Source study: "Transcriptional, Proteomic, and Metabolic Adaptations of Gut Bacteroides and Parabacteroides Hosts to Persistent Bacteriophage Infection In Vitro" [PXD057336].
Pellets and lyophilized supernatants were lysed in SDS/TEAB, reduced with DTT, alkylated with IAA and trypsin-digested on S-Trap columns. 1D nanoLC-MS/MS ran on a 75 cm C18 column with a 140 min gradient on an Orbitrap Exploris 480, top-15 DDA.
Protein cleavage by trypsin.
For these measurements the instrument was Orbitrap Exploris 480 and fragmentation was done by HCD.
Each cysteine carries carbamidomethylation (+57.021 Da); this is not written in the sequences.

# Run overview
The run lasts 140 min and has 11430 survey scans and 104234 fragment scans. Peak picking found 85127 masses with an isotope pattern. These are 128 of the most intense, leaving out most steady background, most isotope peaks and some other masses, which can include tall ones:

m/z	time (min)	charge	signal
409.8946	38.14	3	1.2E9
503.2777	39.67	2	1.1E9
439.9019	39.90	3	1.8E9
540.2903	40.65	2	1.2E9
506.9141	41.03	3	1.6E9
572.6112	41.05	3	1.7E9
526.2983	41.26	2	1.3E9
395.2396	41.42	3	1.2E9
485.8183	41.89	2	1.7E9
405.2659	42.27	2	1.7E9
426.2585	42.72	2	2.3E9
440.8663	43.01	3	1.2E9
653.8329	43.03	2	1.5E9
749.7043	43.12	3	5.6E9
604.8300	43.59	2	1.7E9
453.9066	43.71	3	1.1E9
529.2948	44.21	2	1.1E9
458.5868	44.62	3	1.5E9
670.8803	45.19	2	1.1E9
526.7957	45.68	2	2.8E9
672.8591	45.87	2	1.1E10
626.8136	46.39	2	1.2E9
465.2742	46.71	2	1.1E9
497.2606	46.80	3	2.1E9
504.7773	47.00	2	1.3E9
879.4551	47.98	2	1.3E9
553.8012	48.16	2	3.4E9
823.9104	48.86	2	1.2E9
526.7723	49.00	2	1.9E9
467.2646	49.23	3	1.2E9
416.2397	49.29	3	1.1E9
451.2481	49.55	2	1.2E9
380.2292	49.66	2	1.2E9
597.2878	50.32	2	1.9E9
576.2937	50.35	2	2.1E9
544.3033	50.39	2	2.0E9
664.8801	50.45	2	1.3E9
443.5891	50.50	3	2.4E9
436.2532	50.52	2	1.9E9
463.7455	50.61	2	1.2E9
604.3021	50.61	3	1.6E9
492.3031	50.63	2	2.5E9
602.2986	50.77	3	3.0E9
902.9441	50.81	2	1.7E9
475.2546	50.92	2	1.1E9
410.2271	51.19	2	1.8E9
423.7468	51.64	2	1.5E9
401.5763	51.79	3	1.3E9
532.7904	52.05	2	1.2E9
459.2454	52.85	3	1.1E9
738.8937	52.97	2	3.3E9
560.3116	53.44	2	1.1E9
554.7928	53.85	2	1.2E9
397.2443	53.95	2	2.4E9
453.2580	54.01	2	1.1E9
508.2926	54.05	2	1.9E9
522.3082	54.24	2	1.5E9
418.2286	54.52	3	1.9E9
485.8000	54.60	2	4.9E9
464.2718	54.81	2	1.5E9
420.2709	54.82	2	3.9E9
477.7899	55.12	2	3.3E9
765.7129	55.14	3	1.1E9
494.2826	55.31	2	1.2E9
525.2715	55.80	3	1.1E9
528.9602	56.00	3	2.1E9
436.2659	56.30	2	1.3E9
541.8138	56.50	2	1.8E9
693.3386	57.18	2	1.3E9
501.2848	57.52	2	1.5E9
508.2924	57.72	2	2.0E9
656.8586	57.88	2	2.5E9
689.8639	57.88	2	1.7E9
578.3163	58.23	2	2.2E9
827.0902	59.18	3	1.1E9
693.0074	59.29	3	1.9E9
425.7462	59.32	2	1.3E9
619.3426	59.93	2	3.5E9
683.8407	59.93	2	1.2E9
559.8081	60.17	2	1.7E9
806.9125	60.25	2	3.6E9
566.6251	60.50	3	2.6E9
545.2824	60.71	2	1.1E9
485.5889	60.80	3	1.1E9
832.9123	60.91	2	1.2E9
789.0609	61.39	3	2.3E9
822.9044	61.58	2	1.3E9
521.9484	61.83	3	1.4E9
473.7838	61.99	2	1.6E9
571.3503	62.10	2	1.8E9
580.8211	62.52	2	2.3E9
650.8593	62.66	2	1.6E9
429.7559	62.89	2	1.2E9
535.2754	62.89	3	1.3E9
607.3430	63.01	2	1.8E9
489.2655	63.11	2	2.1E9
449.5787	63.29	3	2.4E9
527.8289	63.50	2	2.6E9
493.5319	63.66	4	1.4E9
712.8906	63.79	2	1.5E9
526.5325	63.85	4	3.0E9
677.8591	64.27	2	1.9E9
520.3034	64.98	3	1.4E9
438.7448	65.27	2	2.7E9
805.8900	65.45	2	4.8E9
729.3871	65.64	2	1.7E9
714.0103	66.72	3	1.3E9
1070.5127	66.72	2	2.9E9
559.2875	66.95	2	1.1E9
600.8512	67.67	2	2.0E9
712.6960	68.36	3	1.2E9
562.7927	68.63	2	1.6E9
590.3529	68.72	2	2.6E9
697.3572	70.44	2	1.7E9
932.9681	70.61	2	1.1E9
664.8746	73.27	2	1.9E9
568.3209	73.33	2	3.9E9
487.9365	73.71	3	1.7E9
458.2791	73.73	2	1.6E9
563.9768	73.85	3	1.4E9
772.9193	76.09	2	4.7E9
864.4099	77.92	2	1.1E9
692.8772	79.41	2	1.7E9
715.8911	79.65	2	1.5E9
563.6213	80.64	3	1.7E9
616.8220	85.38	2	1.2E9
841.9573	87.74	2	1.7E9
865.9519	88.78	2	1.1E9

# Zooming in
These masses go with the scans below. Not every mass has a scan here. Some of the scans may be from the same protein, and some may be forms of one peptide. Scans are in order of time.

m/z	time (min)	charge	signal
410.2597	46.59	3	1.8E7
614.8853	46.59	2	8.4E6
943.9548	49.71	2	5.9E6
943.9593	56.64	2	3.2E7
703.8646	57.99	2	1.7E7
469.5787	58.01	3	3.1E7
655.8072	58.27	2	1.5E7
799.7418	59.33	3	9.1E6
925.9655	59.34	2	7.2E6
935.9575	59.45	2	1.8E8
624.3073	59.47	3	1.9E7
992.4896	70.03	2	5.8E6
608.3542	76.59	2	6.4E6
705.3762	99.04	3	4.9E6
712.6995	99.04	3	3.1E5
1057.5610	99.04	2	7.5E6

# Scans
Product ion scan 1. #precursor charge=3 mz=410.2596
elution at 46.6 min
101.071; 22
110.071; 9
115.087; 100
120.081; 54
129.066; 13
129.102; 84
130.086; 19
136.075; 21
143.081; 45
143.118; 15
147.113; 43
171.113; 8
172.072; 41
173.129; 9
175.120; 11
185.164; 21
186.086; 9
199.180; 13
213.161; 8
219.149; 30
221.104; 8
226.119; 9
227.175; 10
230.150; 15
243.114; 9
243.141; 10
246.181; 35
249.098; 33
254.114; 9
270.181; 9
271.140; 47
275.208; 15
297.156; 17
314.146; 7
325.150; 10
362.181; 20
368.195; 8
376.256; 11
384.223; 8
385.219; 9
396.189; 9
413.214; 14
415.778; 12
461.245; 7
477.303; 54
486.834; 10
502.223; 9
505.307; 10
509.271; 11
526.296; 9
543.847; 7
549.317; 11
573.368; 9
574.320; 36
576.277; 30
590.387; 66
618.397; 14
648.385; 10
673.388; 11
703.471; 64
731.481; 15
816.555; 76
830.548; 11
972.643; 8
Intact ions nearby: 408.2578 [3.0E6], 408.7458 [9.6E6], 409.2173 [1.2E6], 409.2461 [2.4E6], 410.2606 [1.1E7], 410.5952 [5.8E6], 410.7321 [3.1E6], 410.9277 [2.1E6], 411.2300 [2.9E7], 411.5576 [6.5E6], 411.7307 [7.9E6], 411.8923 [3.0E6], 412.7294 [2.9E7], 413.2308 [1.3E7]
Assignments: 147.11 (y1 +K); 275.21 (y2 +K); 376.26 (y3 +T); 477.30 (y4 +T); 590.39 (y5 +I); 703.47 (y6 +I); 816.56 (y7 +I); 972.64 (y9 +GV); 543.85 (y10²⁺ +N); 143.08 (b2 +AA); 314.15 (b4 +NG); 413.21 (b5 +V); 526.30 (b6 +I); 129.10 (y1-H2O); 130.09 (y1-NH3); 230.15 (y4-H2O²⁺); 396.19 (b5-NH3); 509.27 (b6-NH3); 115.09 (a2); 385.22 (a5); 172.07 (internal-NG); 185.16 (internal-VI-CO); 186.09 (internal-AN); 199.18 (internal-II-CO); 213.16 (internal-VI); 227.18 (internal-II); 270.18 (internal-GVI); 271.14 (internal-NGV); 384.22 (internal-NGVI)
Candidate: AANGVIIITTKK, 70% / AANGVILITTKK, 25%
The sequence fits with Ile and with Leu.

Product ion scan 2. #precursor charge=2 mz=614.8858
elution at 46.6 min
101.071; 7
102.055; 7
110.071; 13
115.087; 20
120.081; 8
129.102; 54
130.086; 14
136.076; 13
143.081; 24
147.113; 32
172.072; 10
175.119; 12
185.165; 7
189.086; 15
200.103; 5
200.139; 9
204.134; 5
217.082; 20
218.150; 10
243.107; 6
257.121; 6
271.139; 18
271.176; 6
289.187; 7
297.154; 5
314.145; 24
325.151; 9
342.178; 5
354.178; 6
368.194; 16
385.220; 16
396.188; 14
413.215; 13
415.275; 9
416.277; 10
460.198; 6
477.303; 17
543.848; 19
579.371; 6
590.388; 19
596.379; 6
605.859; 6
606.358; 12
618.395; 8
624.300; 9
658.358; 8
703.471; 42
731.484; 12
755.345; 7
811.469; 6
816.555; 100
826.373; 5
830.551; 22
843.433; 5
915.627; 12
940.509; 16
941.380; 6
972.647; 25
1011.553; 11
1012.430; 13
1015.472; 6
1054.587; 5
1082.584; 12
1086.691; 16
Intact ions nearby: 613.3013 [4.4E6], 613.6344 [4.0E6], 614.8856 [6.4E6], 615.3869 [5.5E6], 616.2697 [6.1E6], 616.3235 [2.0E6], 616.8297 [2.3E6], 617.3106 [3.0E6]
Assignments: 147.11 (y1 +K); 477.30 (y4 +TTK); 590.39 (y5 +I); 703.47 (y6 +I); 816.56 (y7 +I); 915.63 (y8 +V); 972.65 (y9 +G); 1086.69 (y10 +N); 543.85 (y10²⁺); 579.37 (y11²⁺ +A); 143.08 (b2 +AA); 314.15 (b4 +NG); 413.22 (b5 +V); 129.10 (y1-H2O); 130.09 (y1-NH3); 396.19 (b5-NH3); 115.09 (a2); 385.22 (a5); 172.07 (internal-NG); 271.14 (internal-NGV); 342.18 (internal-ANGV)
Candidate: AANGVIIITTKK, 70% / AANGVILITTKK, 25%
The sequence fits with Ile and with Leu.

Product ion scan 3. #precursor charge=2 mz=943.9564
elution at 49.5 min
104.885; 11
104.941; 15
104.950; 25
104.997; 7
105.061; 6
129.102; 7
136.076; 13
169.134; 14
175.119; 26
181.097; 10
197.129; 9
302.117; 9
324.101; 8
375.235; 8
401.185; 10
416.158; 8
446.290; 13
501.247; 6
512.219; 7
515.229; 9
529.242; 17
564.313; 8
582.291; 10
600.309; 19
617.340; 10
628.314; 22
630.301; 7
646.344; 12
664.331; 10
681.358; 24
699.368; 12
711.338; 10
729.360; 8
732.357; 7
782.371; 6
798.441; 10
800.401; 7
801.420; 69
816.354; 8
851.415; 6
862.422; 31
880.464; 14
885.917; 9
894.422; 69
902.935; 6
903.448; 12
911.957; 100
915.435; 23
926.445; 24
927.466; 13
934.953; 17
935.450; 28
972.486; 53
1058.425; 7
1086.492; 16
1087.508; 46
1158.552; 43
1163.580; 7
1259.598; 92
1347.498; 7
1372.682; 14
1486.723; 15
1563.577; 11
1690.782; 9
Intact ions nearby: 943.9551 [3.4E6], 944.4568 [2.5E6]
Assignments: 175.12 (y1 +R); 375.24 (y3 +TV); 617.34 (y6 +GNA); 801.42 (y8 +PS); 972.49 (y10 +GN); 1087.51 (y11 +D); 1158.55 (y12 +A); 1259.60 (y13 +T); 630.30 (y13²⁺); 1372.68 (y14 +I); 1486.72 (y15 +N); 1690.78 (y17 +GM(+15.99)); 894.42 (y18²⁺ +P); 197.13 (b2 +VP); 401.19 (b4 +GM(+15.99)); 515.23 (b5 +N); 628.31 (b6 +I); 729.36 (b7 +T); 800.40 (b8 +A); 1086.49 (b11 +DGN); 600.31 (y6-NH3); 862.42 (y18-CH4SO²⁺); 564.31 (b6-CH4SO); 169.13 (a2); 911.96 (precursor-CH4SO²⁺); 934.95 (precursor-H2O²⁺); 935.45 (precursor-NH3²⁺); 302.12 (internal-PGM(+15.99)); 416.16 (internal-PGM(+15.99)N); 529.24 (internal-PGM(+15.99)NI)
Candidate: VPGM(+15.99)NITADGNPSGNATVR, 99%

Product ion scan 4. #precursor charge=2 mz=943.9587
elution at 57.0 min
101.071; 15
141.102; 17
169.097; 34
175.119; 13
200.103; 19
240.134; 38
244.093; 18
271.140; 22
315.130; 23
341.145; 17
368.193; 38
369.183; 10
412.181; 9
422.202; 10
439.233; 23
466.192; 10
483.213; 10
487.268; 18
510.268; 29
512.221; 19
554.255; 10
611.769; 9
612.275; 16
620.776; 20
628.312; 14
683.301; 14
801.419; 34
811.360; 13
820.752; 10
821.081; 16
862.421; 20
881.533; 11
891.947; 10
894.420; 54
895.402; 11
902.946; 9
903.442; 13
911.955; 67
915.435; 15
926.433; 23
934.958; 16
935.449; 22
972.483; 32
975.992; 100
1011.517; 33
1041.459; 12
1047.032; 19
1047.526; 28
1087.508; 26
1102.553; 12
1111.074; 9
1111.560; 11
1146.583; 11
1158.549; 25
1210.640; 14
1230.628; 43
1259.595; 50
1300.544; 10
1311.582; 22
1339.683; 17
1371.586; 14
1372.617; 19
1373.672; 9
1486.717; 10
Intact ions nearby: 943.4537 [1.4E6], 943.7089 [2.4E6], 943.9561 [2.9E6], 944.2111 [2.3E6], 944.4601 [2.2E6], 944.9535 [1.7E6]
The same precursor as scan 3, but 7 min later. Recurring here: that scan's y1, y8, y10, y11, y12, y13, y15 and y18²⁺.
Assignments: 175.12 (y1 +R); 801.42 (y8); 972.48 (y10 +GN); 1087.51 (y11 +D); 1158.55 (y12 +A); 1259.60 (y13 +T); 1486.72 (y15 +NI); 894.42 (y18²⁺ +PGM(+15.99)); 628.31 (b6); 862.42 (y18-CH4SO²⁺); 911.96 (precursor-CH4SO²⁺); 935.45 (precursor-NH3²⁺); 244.09 (internal-ADG)
Candidate: VPGM(+15.99)NITADGNPSGNATVR, 90%

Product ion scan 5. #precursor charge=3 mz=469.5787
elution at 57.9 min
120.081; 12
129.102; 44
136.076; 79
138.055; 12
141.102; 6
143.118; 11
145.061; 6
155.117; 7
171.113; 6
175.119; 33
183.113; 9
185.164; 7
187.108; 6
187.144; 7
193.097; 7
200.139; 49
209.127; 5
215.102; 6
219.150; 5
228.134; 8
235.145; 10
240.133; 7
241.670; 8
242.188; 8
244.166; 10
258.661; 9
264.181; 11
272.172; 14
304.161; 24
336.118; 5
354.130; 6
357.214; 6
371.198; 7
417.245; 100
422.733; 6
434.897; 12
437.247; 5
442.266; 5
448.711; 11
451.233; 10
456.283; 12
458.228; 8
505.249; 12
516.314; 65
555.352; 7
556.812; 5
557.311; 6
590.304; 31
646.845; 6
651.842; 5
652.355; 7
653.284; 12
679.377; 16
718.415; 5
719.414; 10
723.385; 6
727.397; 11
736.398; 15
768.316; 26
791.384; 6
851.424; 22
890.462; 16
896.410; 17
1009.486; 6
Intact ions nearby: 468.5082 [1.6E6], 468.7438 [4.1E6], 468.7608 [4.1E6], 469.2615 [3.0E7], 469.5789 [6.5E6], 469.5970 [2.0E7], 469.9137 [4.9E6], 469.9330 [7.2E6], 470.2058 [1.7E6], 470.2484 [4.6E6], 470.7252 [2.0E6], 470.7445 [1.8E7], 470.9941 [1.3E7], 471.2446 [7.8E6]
Assignments: 175.12 (y1 +R); 304.16 (y2 +E); 451.23 (y3 +F); 653.28 (y5 +SD); 768.32 (y6 +D); 896.41 (y7 +K); 448.71 (y7²⁺); 1009.49 (y8 +I); 505.25 (y8²⁺); 590.30 (y10²⁺ +GI); 646.85 (y11²⁺ +I); 228.13 (b2 +NI); 200.14 (a2); 357.21 (internal-IKD); 120.08 (immonium F)
Candidate: NIGIIKDSDFER, 99%

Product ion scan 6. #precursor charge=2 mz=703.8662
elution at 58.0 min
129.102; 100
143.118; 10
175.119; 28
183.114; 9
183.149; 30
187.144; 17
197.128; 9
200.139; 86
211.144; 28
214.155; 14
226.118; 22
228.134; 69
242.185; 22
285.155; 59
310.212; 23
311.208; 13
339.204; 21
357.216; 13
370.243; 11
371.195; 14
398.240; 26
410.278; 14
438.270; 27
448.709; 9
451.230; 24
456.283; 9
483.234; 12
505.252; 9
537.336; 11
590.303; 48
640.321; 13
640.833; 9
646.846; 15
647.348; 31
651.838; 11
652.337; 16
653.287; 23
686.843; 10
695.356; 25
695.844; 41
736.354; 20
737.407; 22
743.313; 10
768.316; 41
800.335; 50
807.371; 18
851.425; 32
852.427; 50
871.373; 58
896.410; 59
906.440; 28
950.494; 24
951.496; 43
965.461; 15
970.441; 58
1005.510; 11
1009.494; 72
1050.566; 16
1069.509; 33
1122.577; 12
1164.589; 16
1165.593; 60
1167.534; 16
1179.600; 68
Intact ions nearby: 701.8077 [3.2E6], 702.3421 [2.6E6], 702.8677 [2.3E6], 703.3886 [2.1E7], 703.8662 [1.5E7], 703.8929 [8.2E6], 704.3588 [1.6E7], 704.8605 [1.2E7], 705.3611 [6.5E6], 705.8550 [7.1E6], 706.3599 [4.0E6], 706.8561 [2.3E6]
Same neutral mass as scan 5, in a different charge state and at about the same time. Shared peaks include that scan's y5, y6, y7, y7²⁺, y8, y8²⁺, y10²⁺ and y11²⁺.
Assignments: 175.12 (y1 +R); 451.23 (y3 +FE); 653.29 (y5 +SD); 768.32 (y6 +D); 896.41 (y7 +K); 448.71 (y7²⁺); 1009.49 (y8 +I); 505.25 (y8²⁺); 1122.58 (y9 +I); 1179.60 (y10 +G); 590.30 (y10²⁺); 646.85 (y11²⁺ +I); 228.13 (b2 +NI); 285.16 (b3 +G); 398.24 (b4 +I); 311.21 (b6-H2O²⁺); 200.14 (a2); 370.24 (a4); 695.36 (precursor-NH3²⁺); 357.22 (internal-IKD)
Candidate: NIGIIKDSDFER, 99%
Probable co-eluting peptide: GAPIVVAGGYGM(+15.99)GSR, 2+, precursor 704.35. Ions: 226.12 (b3); 339.20 (b4); 438.27 (b5); 537.34 (b6); 743.31 (y7); 800.34 (y8); 871.37 (y9); 970.44 (y10); 1069.51 (y11)

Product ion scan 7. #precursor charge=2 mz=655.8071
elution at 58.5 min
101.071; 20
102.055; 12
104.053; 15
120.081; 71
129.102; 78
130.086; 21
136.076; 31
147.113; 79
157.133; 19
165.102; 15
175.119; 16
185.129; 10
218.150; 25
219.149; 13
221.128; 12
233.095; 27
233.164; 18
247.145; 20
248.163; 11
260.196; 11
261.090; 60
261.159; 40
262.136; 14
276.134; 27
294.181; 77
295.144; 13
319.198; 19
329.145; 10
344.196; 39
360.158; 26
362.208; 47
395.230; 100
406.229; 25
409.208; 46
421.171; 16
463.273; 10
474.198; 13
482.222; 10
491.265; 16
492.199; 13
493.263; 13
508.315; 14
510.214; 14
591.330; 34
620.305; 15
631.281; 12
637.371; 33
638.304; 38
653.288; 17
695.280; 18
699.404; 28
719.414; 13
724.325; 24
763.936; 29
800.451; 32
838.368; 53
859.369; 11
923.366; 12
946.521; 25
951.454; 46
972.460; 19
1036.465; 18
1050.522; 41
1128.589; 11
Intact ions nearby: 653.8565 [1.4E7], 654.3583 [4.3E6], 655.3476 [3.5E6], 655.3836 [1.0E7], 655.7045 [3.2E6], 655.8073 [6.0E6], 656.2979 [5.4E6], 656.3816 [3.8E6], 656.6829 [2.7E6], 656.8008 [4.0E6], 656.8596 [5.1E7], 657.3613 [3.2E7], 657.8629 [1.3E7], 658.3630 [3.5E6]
Assignments: 175.12 (y1 +R); 653.29 (y5); 724.33 (y6 +A); 838.37 (y7 +N); 951.45 (y8 +L); 1050.52 (y9 +V); 261.09 (b2 +ME); 360.16 (b3 +V); 233.10 (a2); 102.06 (immonium E); 104.05 (immonium M); 136.08 (immonium Y)
Candidate: MEVLNAEEYGR, 99%

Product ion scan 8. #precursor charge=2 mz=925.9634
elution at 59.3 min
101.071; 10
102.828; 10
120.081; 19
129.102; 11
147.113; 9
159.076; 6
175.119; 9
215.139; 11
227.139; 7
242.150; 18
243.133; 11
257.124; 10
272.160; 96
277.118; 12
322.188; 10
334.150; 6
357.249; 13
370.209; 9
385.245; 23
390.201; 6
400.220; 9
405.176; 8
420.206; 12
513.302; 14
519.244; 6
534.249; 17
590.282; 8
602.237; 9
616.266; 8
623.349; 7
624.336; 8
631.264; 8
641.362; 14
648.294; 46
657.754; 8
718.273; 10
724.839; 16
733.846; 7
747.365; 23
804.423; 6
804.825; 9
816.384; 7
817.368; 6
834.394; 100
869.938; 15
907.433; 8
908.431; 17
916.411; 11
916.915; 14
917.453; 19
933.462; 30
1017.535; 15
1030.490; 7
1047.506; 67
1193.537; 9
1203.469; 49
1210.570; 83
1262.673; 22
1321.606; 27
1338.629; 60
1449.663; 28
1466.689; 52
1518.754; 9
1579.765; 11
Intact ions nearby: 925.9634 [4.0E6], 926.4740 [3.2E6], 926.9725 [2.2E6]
Assignments: 147.11 (y1 +K); 420.21 (y4 +GSE); 534.25 (y5 +N); 648.29 (y6 +N); 747.37 (y7 +V); 834.39 (y8 +S); 933.46 (y9 +V); 1047.51 (y10 +N); 1210.57 (y11 +Y); 1338.63 (y12 +Q); 1466.69 (y13 +Q); 733.85 (y13²⁺); 1579.77 (y14 +I); 159.08 (b2 +TG); 272.16 (b3 +I); 385.25 (b4 +I); 513.30 (b5 +Q); 641.36 (b6 +Q); 804.42 (b7 +Y); 1017.54 (b9 +NV); 129.10 (y1-H2O); 631.26 (y6-NH3); 816.38 (y8-H2O); 817.37 (y8-NH3); 1193.54 (y11-NH3); 1321.61 (y12-NH3); 1449.66 (y13-NH3); 724.84 (y13-H2O²⁺); 623.35 (b6-H2O); 624.34 (b6-NH3); 357.25 (a4); 917.45 (precursor-NH3²⁺); 242.15 (internal-IQ); 257.12 (internal-QQ); 370.21 (internal-IQQ); 400.22 (internal-NVSV); 101.07 (immonium Q)
Candidate: TGIIQQYNVSVNNGSEK, 99%

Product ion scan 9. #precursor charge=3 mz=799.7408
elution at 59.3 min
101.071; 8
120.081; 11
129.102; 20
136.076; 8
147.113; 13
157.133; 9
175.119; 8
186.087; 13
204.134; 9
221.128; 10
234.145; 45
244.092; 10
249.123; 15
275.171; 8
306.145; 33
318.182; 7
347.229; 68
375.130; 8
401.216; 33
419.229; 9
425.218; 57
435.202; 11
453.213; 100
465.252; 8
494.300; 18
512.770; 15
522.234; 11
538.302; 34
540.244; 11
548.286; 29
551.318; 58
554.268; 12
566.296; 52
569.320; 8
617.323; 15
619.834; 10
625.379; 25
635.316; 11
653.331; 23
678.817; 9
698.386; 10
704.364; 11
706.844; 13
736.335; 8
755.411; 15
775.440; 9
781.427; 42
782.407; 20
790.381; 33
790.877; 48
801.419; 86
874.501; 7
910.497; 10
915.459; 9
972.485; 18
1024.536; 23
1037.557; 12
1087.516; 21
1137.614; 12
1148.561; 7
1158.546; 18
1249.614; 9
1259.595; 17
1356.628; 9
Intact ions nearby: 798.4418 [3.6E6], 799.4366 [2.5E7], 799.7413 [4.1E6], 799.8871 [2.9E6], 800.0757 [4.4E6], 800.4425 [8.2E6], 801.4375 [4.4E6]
Assignments: 175.12 (y1 +R); 704.36 (y7); 801.42 (y8 +P); 401.22 (y8²⁺); 915.46 (y9 +N); 972.49 (y10 +G); 1087.52 (y11 +D); 1158.55 (y12 +A); 1259.60 (y13 +T); 625.38 (b6); 910.50 (b9 +PGM); 1024.54 (b10 +N); 512.77 (b10²⁺); 1137.61 (b11 +I); 569.32 (b11²⁺); 619.83 (b12²⁺ +T); 157.13 (a2); 244.09 (internal-ADG); 101.07 (immonium Q)
Candidate: ALQGRVPGMNITADGNPSGNATVR via the M+1 peak, 90%

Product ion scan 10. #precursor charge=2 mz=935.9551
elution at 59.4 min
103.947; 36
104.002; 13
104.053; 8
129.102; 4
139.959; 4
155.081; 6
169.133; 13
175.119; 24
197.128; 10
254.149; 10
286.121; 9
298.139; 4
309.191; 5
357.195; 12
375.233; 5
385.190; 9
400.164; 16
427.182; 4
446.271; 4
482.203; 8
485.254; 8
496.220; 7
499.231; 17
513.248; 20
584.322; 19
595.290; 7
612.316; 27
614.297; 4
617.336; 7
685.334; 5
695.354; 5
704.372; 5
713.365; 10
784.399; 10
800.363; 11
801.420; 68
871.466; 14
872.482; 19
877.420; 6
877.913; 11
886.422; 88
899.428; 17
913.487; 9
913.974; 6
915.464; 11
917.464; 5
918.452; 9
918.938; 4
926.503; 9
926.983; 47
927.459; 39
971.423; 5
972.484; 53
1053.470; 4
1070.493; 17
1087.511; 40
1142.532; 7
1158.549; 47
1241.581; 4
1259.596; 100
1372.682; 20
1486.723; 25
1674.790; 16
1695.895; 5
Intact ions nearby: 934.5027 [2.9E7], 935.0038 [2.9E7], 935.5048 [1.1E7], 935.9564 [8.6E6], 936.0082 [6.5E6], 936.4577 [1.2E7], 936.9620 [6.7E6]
Against scan 3, the neutral mass is about 16.00 Da lighter. The peaks in common include scan 3's y6, y8, y10, y11, y12, y13, y14 and y15. Shifted by that mass: scan 3's b4 to 385.19, b5 to 499.23, b6 to 612.32, b7 to 713.37, b8 to 784.40.
Assignments: 175.12 (y1 +R); 375.23 (y3 +TV); 446.27 (y4 +A); 617.34 (y6 +GN); 704.37 (y7 +S); 801.42 (y8 +P); 915.46 (y9 +N); 972.48 (y10 +G); 1087.51 (y11 +D); 1158.55 (y12 +A); 1259.60 (y13 +T); 1372.68 (y14 +I); 1486.72 (y15 +N); 1674.79 (y17 +GM); 886.42 (y18²⁺ +P); 197.13 (b2 +VP); 254.15 (b3 +G); 385.19 (b4 +M); 499.23 (b5 +N); 612.32 (b6 +I); 713.37 (b7 +T); 784.40 (b8 +A); 899.43 (b9 +D); 1070.49 (b11 +GN); 1241.58 (y13-H2O); 877.42 (y18-H2O²⁺); 877.91 (y18-NH3²⁺); 482.20 (b5-NH3); 595.29 (b6-NH3); 695.35 (b7-H2O); 1053.47 (b11-NH3); 169.13 (a2); 357.20 (a4); 584.32 (a6); 155.08 (internal-PG); 286.12 (internal-PGM); 400.16 (internal-PGMN); 513.25 (internal-PGMNI); 614.30 (internal-PGMNIT); 104.05 (immonium M)
Candidate: VPGMNITADGNPSGNATVR, 99%

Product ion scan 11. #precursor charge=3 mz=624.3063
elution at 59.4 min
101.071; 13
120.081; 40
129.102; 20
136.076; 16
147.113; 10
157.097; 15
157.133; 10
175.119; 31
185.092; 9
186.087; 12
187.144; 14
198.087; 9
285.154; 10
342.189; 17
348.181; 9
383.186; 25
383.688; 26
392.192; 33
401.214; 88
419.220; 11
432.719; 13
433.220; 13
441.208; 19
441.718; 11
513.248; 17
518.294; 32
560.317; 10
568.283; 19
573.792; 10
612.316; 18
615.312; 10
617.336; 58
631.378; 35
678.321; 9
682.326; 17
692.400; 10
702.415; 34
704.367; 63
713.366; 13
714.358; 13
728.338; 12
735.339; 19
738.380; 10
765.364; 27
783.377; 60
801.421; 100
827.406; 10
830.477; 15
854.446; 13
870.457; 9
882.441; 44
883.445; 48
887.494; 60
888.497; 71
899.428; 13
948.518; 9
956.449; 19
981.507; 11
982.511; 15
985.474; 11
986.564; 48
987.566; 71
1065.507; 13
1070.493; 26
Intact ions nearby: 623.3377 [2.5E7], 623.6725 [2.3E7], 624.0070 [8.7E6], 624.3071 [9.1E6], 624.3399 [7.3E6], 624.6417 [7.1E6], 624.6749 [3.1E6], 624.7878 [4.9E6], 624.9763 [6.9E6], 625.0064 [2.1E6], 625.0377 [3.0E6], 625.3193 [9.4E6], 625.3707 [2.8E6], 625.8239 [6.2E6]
Same neutral mass as scan 10, in a different charge state and at about the same time. Recurring here: that scan's b6, b7, b9, b11, y1, y6, y7 and y8.
Assignments: 175.12 (y1 +R); 560.32 (y5); 617.34 (y6 +G); 704.37 (y7 +S); 801.42 (y8 +P); 401.21 (y8²⁺); 612.32 (b6); 713.37 (b7 +T); 899.43 (b9 +AD); 956.45 (b10 +G); 1070.49 (b11 +N); 513.25 (internal-PGMNI)
Candidate: VPGMNITADGNPSGNATVR, 99%
Probable co-eluting peptide: RANPENTVVGQAITLER, 3+, precursor 623.34. Ions: 342.19 (b3); 518.29 (y4); 568.28 (b5); 631.38 (y5); 682.33 (b6); 702.42 (y6); 783.38 (b7); 830.48 (y7); 882.44 (b8); 887.49 (y8); 981.51 (b9); 986.56 (y9)

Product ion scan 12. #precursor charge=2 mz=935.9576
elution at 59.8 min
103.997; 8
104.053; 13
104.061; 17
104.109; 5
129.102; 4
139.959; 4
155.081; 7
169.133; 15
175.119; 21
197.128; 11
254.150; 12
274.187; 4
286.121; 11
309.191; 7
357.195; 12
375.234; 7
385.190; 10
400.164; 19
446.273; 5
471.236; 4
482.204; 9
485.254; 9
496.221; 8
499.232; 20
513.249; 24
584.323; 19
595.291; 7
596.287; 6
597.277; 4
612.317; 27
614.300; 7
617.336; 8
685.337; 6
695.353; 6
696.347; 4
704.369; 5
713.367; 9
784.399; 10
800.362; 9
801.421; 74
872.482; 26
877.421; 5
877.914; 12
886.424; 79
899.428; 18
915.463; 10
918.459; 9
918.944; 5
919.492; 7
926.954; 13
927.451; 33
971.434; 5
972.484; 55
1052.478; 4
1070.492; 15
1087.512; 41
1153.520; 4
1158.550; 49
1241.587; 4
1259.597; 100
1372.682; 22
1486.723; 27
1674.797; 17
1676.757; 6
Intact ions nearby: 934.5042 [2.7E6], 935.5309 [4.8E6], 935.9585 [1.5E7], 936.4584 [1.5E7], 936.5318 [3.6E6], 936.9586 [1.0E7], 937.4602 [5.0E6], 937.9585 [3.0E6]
The same neutral mass as scan 11, at another charge and at about the same time. Recurring here: that scan's b6, b7, b9, b11, y1, y6, y7 and y8.
Assignments: 175.12 (y1 +R); 274.19 (y2 +V); 375.23 (y3 +T); 446.27 (y4 +A); 617.34 (y6 +GN); 704.37 (y7 +S); 801.42 (y8 +P); 915.46 (y9 +N); 972.48 (y10 +G); 1087.51 (y11 +D); 1158.55 (y12 +A); 1259.60 (y13 +T); 1372.68 (y14 +I); 1486.72 (y15 +N); 1674.80 (y17 +GM); 886.42 (y18²⁺ +P); 197.13 (b2 +VP); 254.15 (b3 +G); 385.19 (b4 +M); 499.23 (b5 +N); 612.32 (b6 +I); 713.37 (b7 +T); 784.40 (b8 +A); 899.43 (b9 +D); 1070.49 (b11 +GN); 1241.59 (y13-H2O); 877.42 (y18-H2O²⁺); 877.91 (y18-NH3²⁺); 482.20 (b5-NH3); 595.29 (b6-NH3); 695.35 (b7-H2O); 1052.48 (b11-H2O); 169.13 (a2); 357.20 (a4); 471.24 (a5); 584.32 (a6); 926.95 (precursor-H2O²⁺); 927.45 (precursor-NH3²⁺); 155.08 (internal-PG); 286.12 (internal-PGM); 400.16 (internal-PGMN); 513.25 (internal-PGMNI); 614.30 (internal-PGMNIT); 104.05 (immonium M)
Candidate: VPGMNITADGNPSGNATVR, 99%

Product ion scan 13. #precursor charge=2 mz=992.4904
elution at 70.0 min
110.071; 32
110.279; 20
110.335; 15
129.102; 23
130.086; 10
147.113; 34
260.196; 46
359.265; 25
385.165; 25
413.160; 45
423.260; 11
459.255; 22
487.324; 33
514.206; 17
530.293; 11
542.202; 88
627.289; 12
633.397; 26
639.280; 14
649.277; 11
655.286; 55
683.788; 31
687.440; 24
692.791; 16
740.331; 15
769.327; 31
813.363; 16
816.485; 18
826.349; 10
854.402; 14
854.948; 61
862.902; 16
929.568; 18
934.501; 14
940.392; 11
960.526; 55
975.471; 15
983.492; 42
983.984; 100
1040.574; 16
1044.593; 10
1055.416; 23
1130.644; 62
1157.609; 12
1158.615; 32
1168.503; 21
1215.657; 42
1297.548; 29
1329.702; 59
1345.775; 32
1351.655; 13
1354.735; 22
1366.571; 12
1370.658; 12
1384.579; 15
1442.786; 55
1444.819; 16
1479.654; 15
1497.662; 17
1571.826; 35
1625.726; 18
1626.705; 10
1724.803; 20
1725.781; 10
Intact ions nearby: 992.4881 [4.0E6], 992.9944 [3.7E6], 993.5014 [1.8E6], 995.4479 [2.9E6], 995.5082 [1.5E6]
Assignments: 147.11 (y1 +K); 260.20 (y2 +L); 359.27 (y3 +V); 487.32 (y4 +Q); 687.44 (y6 +SI); 816.49 (y7 +E); 929.57 (y8 +I); 1044.59 (y9 +D); 1215.66 (y11 +GN); 1329.70 (y12 +N); 1442.79 (y13 +L); 1571.83 (y14 +E); 854.95 (y15²⁺ +H); 413.16 (b4); 542.20 (b5 +E); 655.29 (b6 +L); 769.33 (b7 +N); 826.35 (b8 +G); 940.39 (b9 +N); 1055.42 (b10 +D); 1168.50 (b11 +I); 1297.55 (b12 +E); 649.28 (b12²⁺); 1384.58 (b13 +S); 692.79 (b13²⁺); 1497.66 (b14 +I); 1625.73 (b15 +Q); 813.36 (b15²⁺); 1724.80 (b16 +V); 862.90 (b16²⁺); 129.10 (y1-H2O); 130.09 (y1-NH3); 1366.57 (b13-H2O); 683.79 (b13-H2O²⁺); 1479.65 (b14-H2O); 740.33 (b14-H2O²⁺); 385.17 (a4); 514.21 (a5); 627.29 (a6); 983.49 (precursor-H2O²⁺); 983.98 (precursor-NH3²⁺); 110.07 (immonium H)
Candidate: SGMHELNGNDIESIQVLK, 60% / AGM(+15.99)HELNGNDIESIQVLK, 30%

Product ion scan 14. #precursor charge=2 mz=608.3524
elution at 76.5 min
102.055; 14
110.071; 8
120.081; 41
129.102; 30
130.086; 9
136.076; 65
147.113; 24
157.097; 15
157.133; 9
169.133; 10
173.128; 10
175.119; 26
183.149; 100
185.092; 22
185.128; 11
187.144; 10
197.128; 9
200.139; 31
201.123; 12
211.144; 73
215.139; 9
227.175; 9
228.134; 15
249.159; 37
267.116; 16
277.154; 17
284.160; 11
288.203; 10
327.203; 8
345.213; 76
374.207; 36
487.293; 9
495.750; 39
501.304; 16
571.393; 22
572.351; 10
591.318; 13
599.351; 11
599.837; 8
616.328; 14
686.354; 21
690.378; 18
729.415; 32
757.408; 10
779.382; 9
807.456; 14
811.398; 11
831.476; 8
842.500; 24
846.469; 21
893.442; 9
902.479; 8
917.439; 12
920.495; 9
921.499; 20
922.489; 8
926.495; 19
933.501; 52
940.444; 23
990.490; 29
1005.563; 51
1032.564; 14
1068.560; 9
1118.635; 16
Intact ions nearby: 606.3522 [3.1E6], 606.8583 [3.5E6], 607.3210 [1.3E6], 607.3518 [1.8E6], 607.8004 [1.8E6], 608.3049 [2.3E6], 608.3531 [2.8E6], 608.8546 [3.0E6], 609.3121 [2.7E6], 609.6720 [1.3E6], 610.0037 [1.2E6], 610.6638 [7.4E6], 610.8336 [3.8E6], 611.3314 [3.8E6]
Assignments: 147.11 (y1 +K); 345.21 (y3 +PT); 501.30 (y5 +GV); 616.33 (y6 +D); 729.42 (y7 +I); 842.50 (y8 +I); 1005.56 (y9 +Y); 211.14 (b2 +PL); 374.21 (b3 +Y); 487.29 (b4 +I); 129.10 (y1-H2O); 130.09 (y1-NH3); 327.20 (y3-H2O); 183.15 (a2); 599.35 (precursor-H2O²⁺); 599.84 (precursor-NH3²⁺); 157.10 (internal-GV); 169.13 (internal-VP-CO); 197.13 (internal-VP); 227.18 (internal-II); 249.16 (internal-LY-CO); 277.15 (internal-LY); 136.08 (immonium Y)
Candidate: PLYIIDGVPTK, 99%

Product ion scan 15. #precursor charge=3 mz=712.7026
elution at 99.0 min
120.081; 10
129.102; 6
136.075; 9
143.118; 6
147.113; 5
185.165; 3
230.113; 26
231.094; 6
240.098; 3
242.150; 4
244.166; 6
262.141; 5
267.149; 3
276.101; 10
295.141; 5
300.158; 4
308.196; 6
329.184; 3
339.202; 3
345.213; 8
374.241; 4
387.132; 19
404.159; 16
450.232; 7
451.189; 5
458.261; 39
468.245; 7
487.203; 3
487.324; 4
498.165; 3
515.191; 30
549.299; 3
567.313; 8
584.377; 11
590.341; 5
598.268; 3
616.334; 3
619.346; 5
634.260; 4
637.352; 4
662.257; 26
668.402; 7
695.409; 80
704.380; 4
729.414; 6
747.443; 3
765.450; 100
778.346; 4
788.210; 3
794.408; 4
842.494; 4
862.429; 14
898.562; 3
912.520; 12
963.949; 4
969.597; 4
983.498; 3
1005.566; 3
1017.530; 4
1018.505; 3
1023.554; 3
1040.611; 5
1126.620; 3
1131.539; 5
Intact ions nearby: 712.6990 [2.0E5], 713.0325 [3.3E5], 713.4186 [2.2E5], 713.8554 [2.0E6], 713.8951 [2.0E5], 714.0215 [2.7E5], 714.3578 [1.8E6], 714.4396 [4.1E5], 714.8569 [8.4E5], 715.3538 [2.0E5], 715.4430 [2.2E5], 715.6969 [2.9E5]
Assignments: 147.11 (y1 +K); 345.21 (y3 +PT); 616.33 (y6 +DGV); 729.41 (y7 +I); 842.49 (y8 +I); 1005.57 (y9 +Y); 983.50 (y18²⁺); 329.18 (b4); 1131.54 (b11); 129.10 (y1-H2O); 242.15 (y5-H2O²⁺); 300.16 (y6-NH3²⁺); 143.12 (a2); 136.08 (immonium Y)
Candidate: GIGTLNNNDPLYIIDGVPTK plus a sodium ion in place of a proton (+21.982 Da), site not determined, 40% / something unlisted, 60%

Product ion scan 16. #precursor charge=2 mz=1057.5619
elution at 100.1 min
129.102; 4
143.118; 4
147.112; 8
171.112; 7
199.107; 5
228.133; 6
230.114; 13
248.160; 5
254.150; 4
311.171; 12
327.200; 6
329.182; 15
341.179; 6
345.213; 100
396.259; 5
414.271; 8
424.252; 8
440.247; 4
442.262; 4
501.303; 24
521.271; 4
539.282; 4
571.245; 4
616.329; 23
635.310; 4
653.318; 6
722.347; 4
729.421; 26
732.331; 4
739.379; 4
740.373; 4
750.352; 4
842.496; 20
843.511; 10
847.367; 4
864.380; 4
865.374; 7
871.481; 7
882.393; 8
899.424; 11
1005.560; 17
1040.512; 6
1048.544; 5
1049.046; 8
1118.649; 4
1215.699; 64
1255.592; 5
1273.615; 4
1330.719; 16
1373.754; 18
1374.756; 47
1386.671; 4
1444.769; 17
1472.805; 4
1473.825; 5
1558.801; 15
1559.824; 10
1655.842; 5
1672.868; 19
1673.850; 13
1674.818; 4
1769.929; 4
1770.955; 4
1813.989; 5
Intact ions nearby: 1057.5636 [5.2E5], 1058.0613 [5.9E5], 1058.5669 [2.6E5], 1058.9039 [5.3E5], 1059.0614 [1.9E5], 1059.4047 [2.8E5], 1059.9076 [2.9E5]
Relative to scan 14, this peptide measures about 898.42 Da heavier. Recurring here: scan 14's y1, y3, y5, y6, y7, y8 and y9.
Assignments: 147.11 (y1 +K); 248.16 (y2 +T); 345.21 (y3 +P); 501.30 (y5 +GV); 616.33 (y6 +D); 729.42 (y7 +I); 842.50 (y8 +I); 1005.56 (y9 +Y); 1118.65 (y10 +L); 1215.70 (y11 +P); 1330.72 (y12 +D); 1444.77 (y13 +N); 1558.80 (y14 +N); 1672.87 (y15 +N); 171.11 (b2 +GI); 228.13 (b3 +G); 329.18 (b4 +T); 442.26 (b5 +L); 899.42 (b9); 1769.93 (b17); 129.10 (y1-H2O); 327.20 (y3-H2O); 1655.84 (y15-NH3); 311.17 (b4-H2O); 424.25 (b5-H2O); 539.28 (b6-NH3); 653.32 (b7-NH3); 882.39 (b9-NH3); 1255.59 (b12-NH3); 143.12 (a2); 414.27 (a5); 1048.54 (precursor-H2O²⁺); 1049.05 (precursor-NH3²⁺); 199.11 (internal-PT); 254.15 (internal-GVP)
Candidate: GIGTLNNNDPLYIIDGVPTK, 99%

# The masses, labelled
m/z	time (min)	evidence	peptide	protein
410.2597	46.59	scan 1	AANGVIIITTKK (I or L uncertain)	TonB-dependent receptor (A0AAQ0LLZ6)
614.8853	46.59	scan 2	AANGVIIITTKK (I or L uncertain)	TonB-dependent receptor (A0AAQ0LLZ6)
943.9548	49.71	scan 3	VPGM(+15.99)NITADGNPSGNATVR	TonB-dependent receptor (A0AAQ0LLZ6)
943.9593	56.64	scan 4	VPGM(+15.99)NITADGNPSGNATVR	TonB-dependent receptor (A0AAQ0LLZ6)
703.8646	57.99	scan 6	NIGIIKDSDFER	TonB-dependent receptor (A0AAQ0LLZ6)
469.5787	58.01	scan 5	NIGIIKDSDFER	TonB-dependent receptor (A0AAQ0LLZ6)
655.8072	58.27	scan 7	MEVLNAEEYGR	TonB-dependent receptor (A0AAQ0LLZ6)
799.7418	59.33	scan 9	ALQGRVPGMNITADGNPSGNATVR via the M+1 peak	TonB-dependent receptor (A0AAQ0LLZ6)
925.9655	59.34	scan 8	TGIIQQYNVSVNNGSEK	TonB-dependent receptor (A0AAQ0LLZ6)
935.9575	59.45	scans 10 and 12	VPGMNITADGNPSGNATVR	TonB-dependent receptor (A0AAQ0LLZ6)
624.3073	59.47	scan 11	VPGMNITADGNPSGNATVR	TonB-dependent receptor (A0AAQ0LLZ6)
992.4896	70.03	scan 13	SGMHELNGNDIESIQVLK (uncertain)	-
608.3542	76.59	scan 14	PLYIIDGVPTK	TonB-dependent receptor (A0AAQ0LLZ6)
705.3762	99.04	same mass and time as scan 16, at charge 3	GIGTLNNNDPLYIIDGVPTK	TonB-dependent receptor (A0AAQ0LLZ6)
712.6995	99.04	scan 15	GIGTLNNNDPLYIIDGVPTK plus a sodium ion in place of a proton (+21.982 Da), site not determined (only a guess)	TonB-dependent receptor (A0AAQ0LLZ6), if the peptide is right
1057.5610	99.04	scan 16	GIGTLNNNDPLYIIDGVPTK	TonB-dependent receptor (A0AAQ0LLZ6)

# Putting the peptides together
- Scans 1, 2, 3, 4, 5, 6, 7, 8, 9, 10, 11, 12, 14 and 16: 8 peptides of TonB-dependent receptor (DWX27_14140, A0AAQ0LLZ6, Bacteroides intestinalis). These scans cover residues 141-164, 167-186, 216-227, 250-260, 323-339 and 351-362 of its 1035 residues. Scan 15 may belong here too.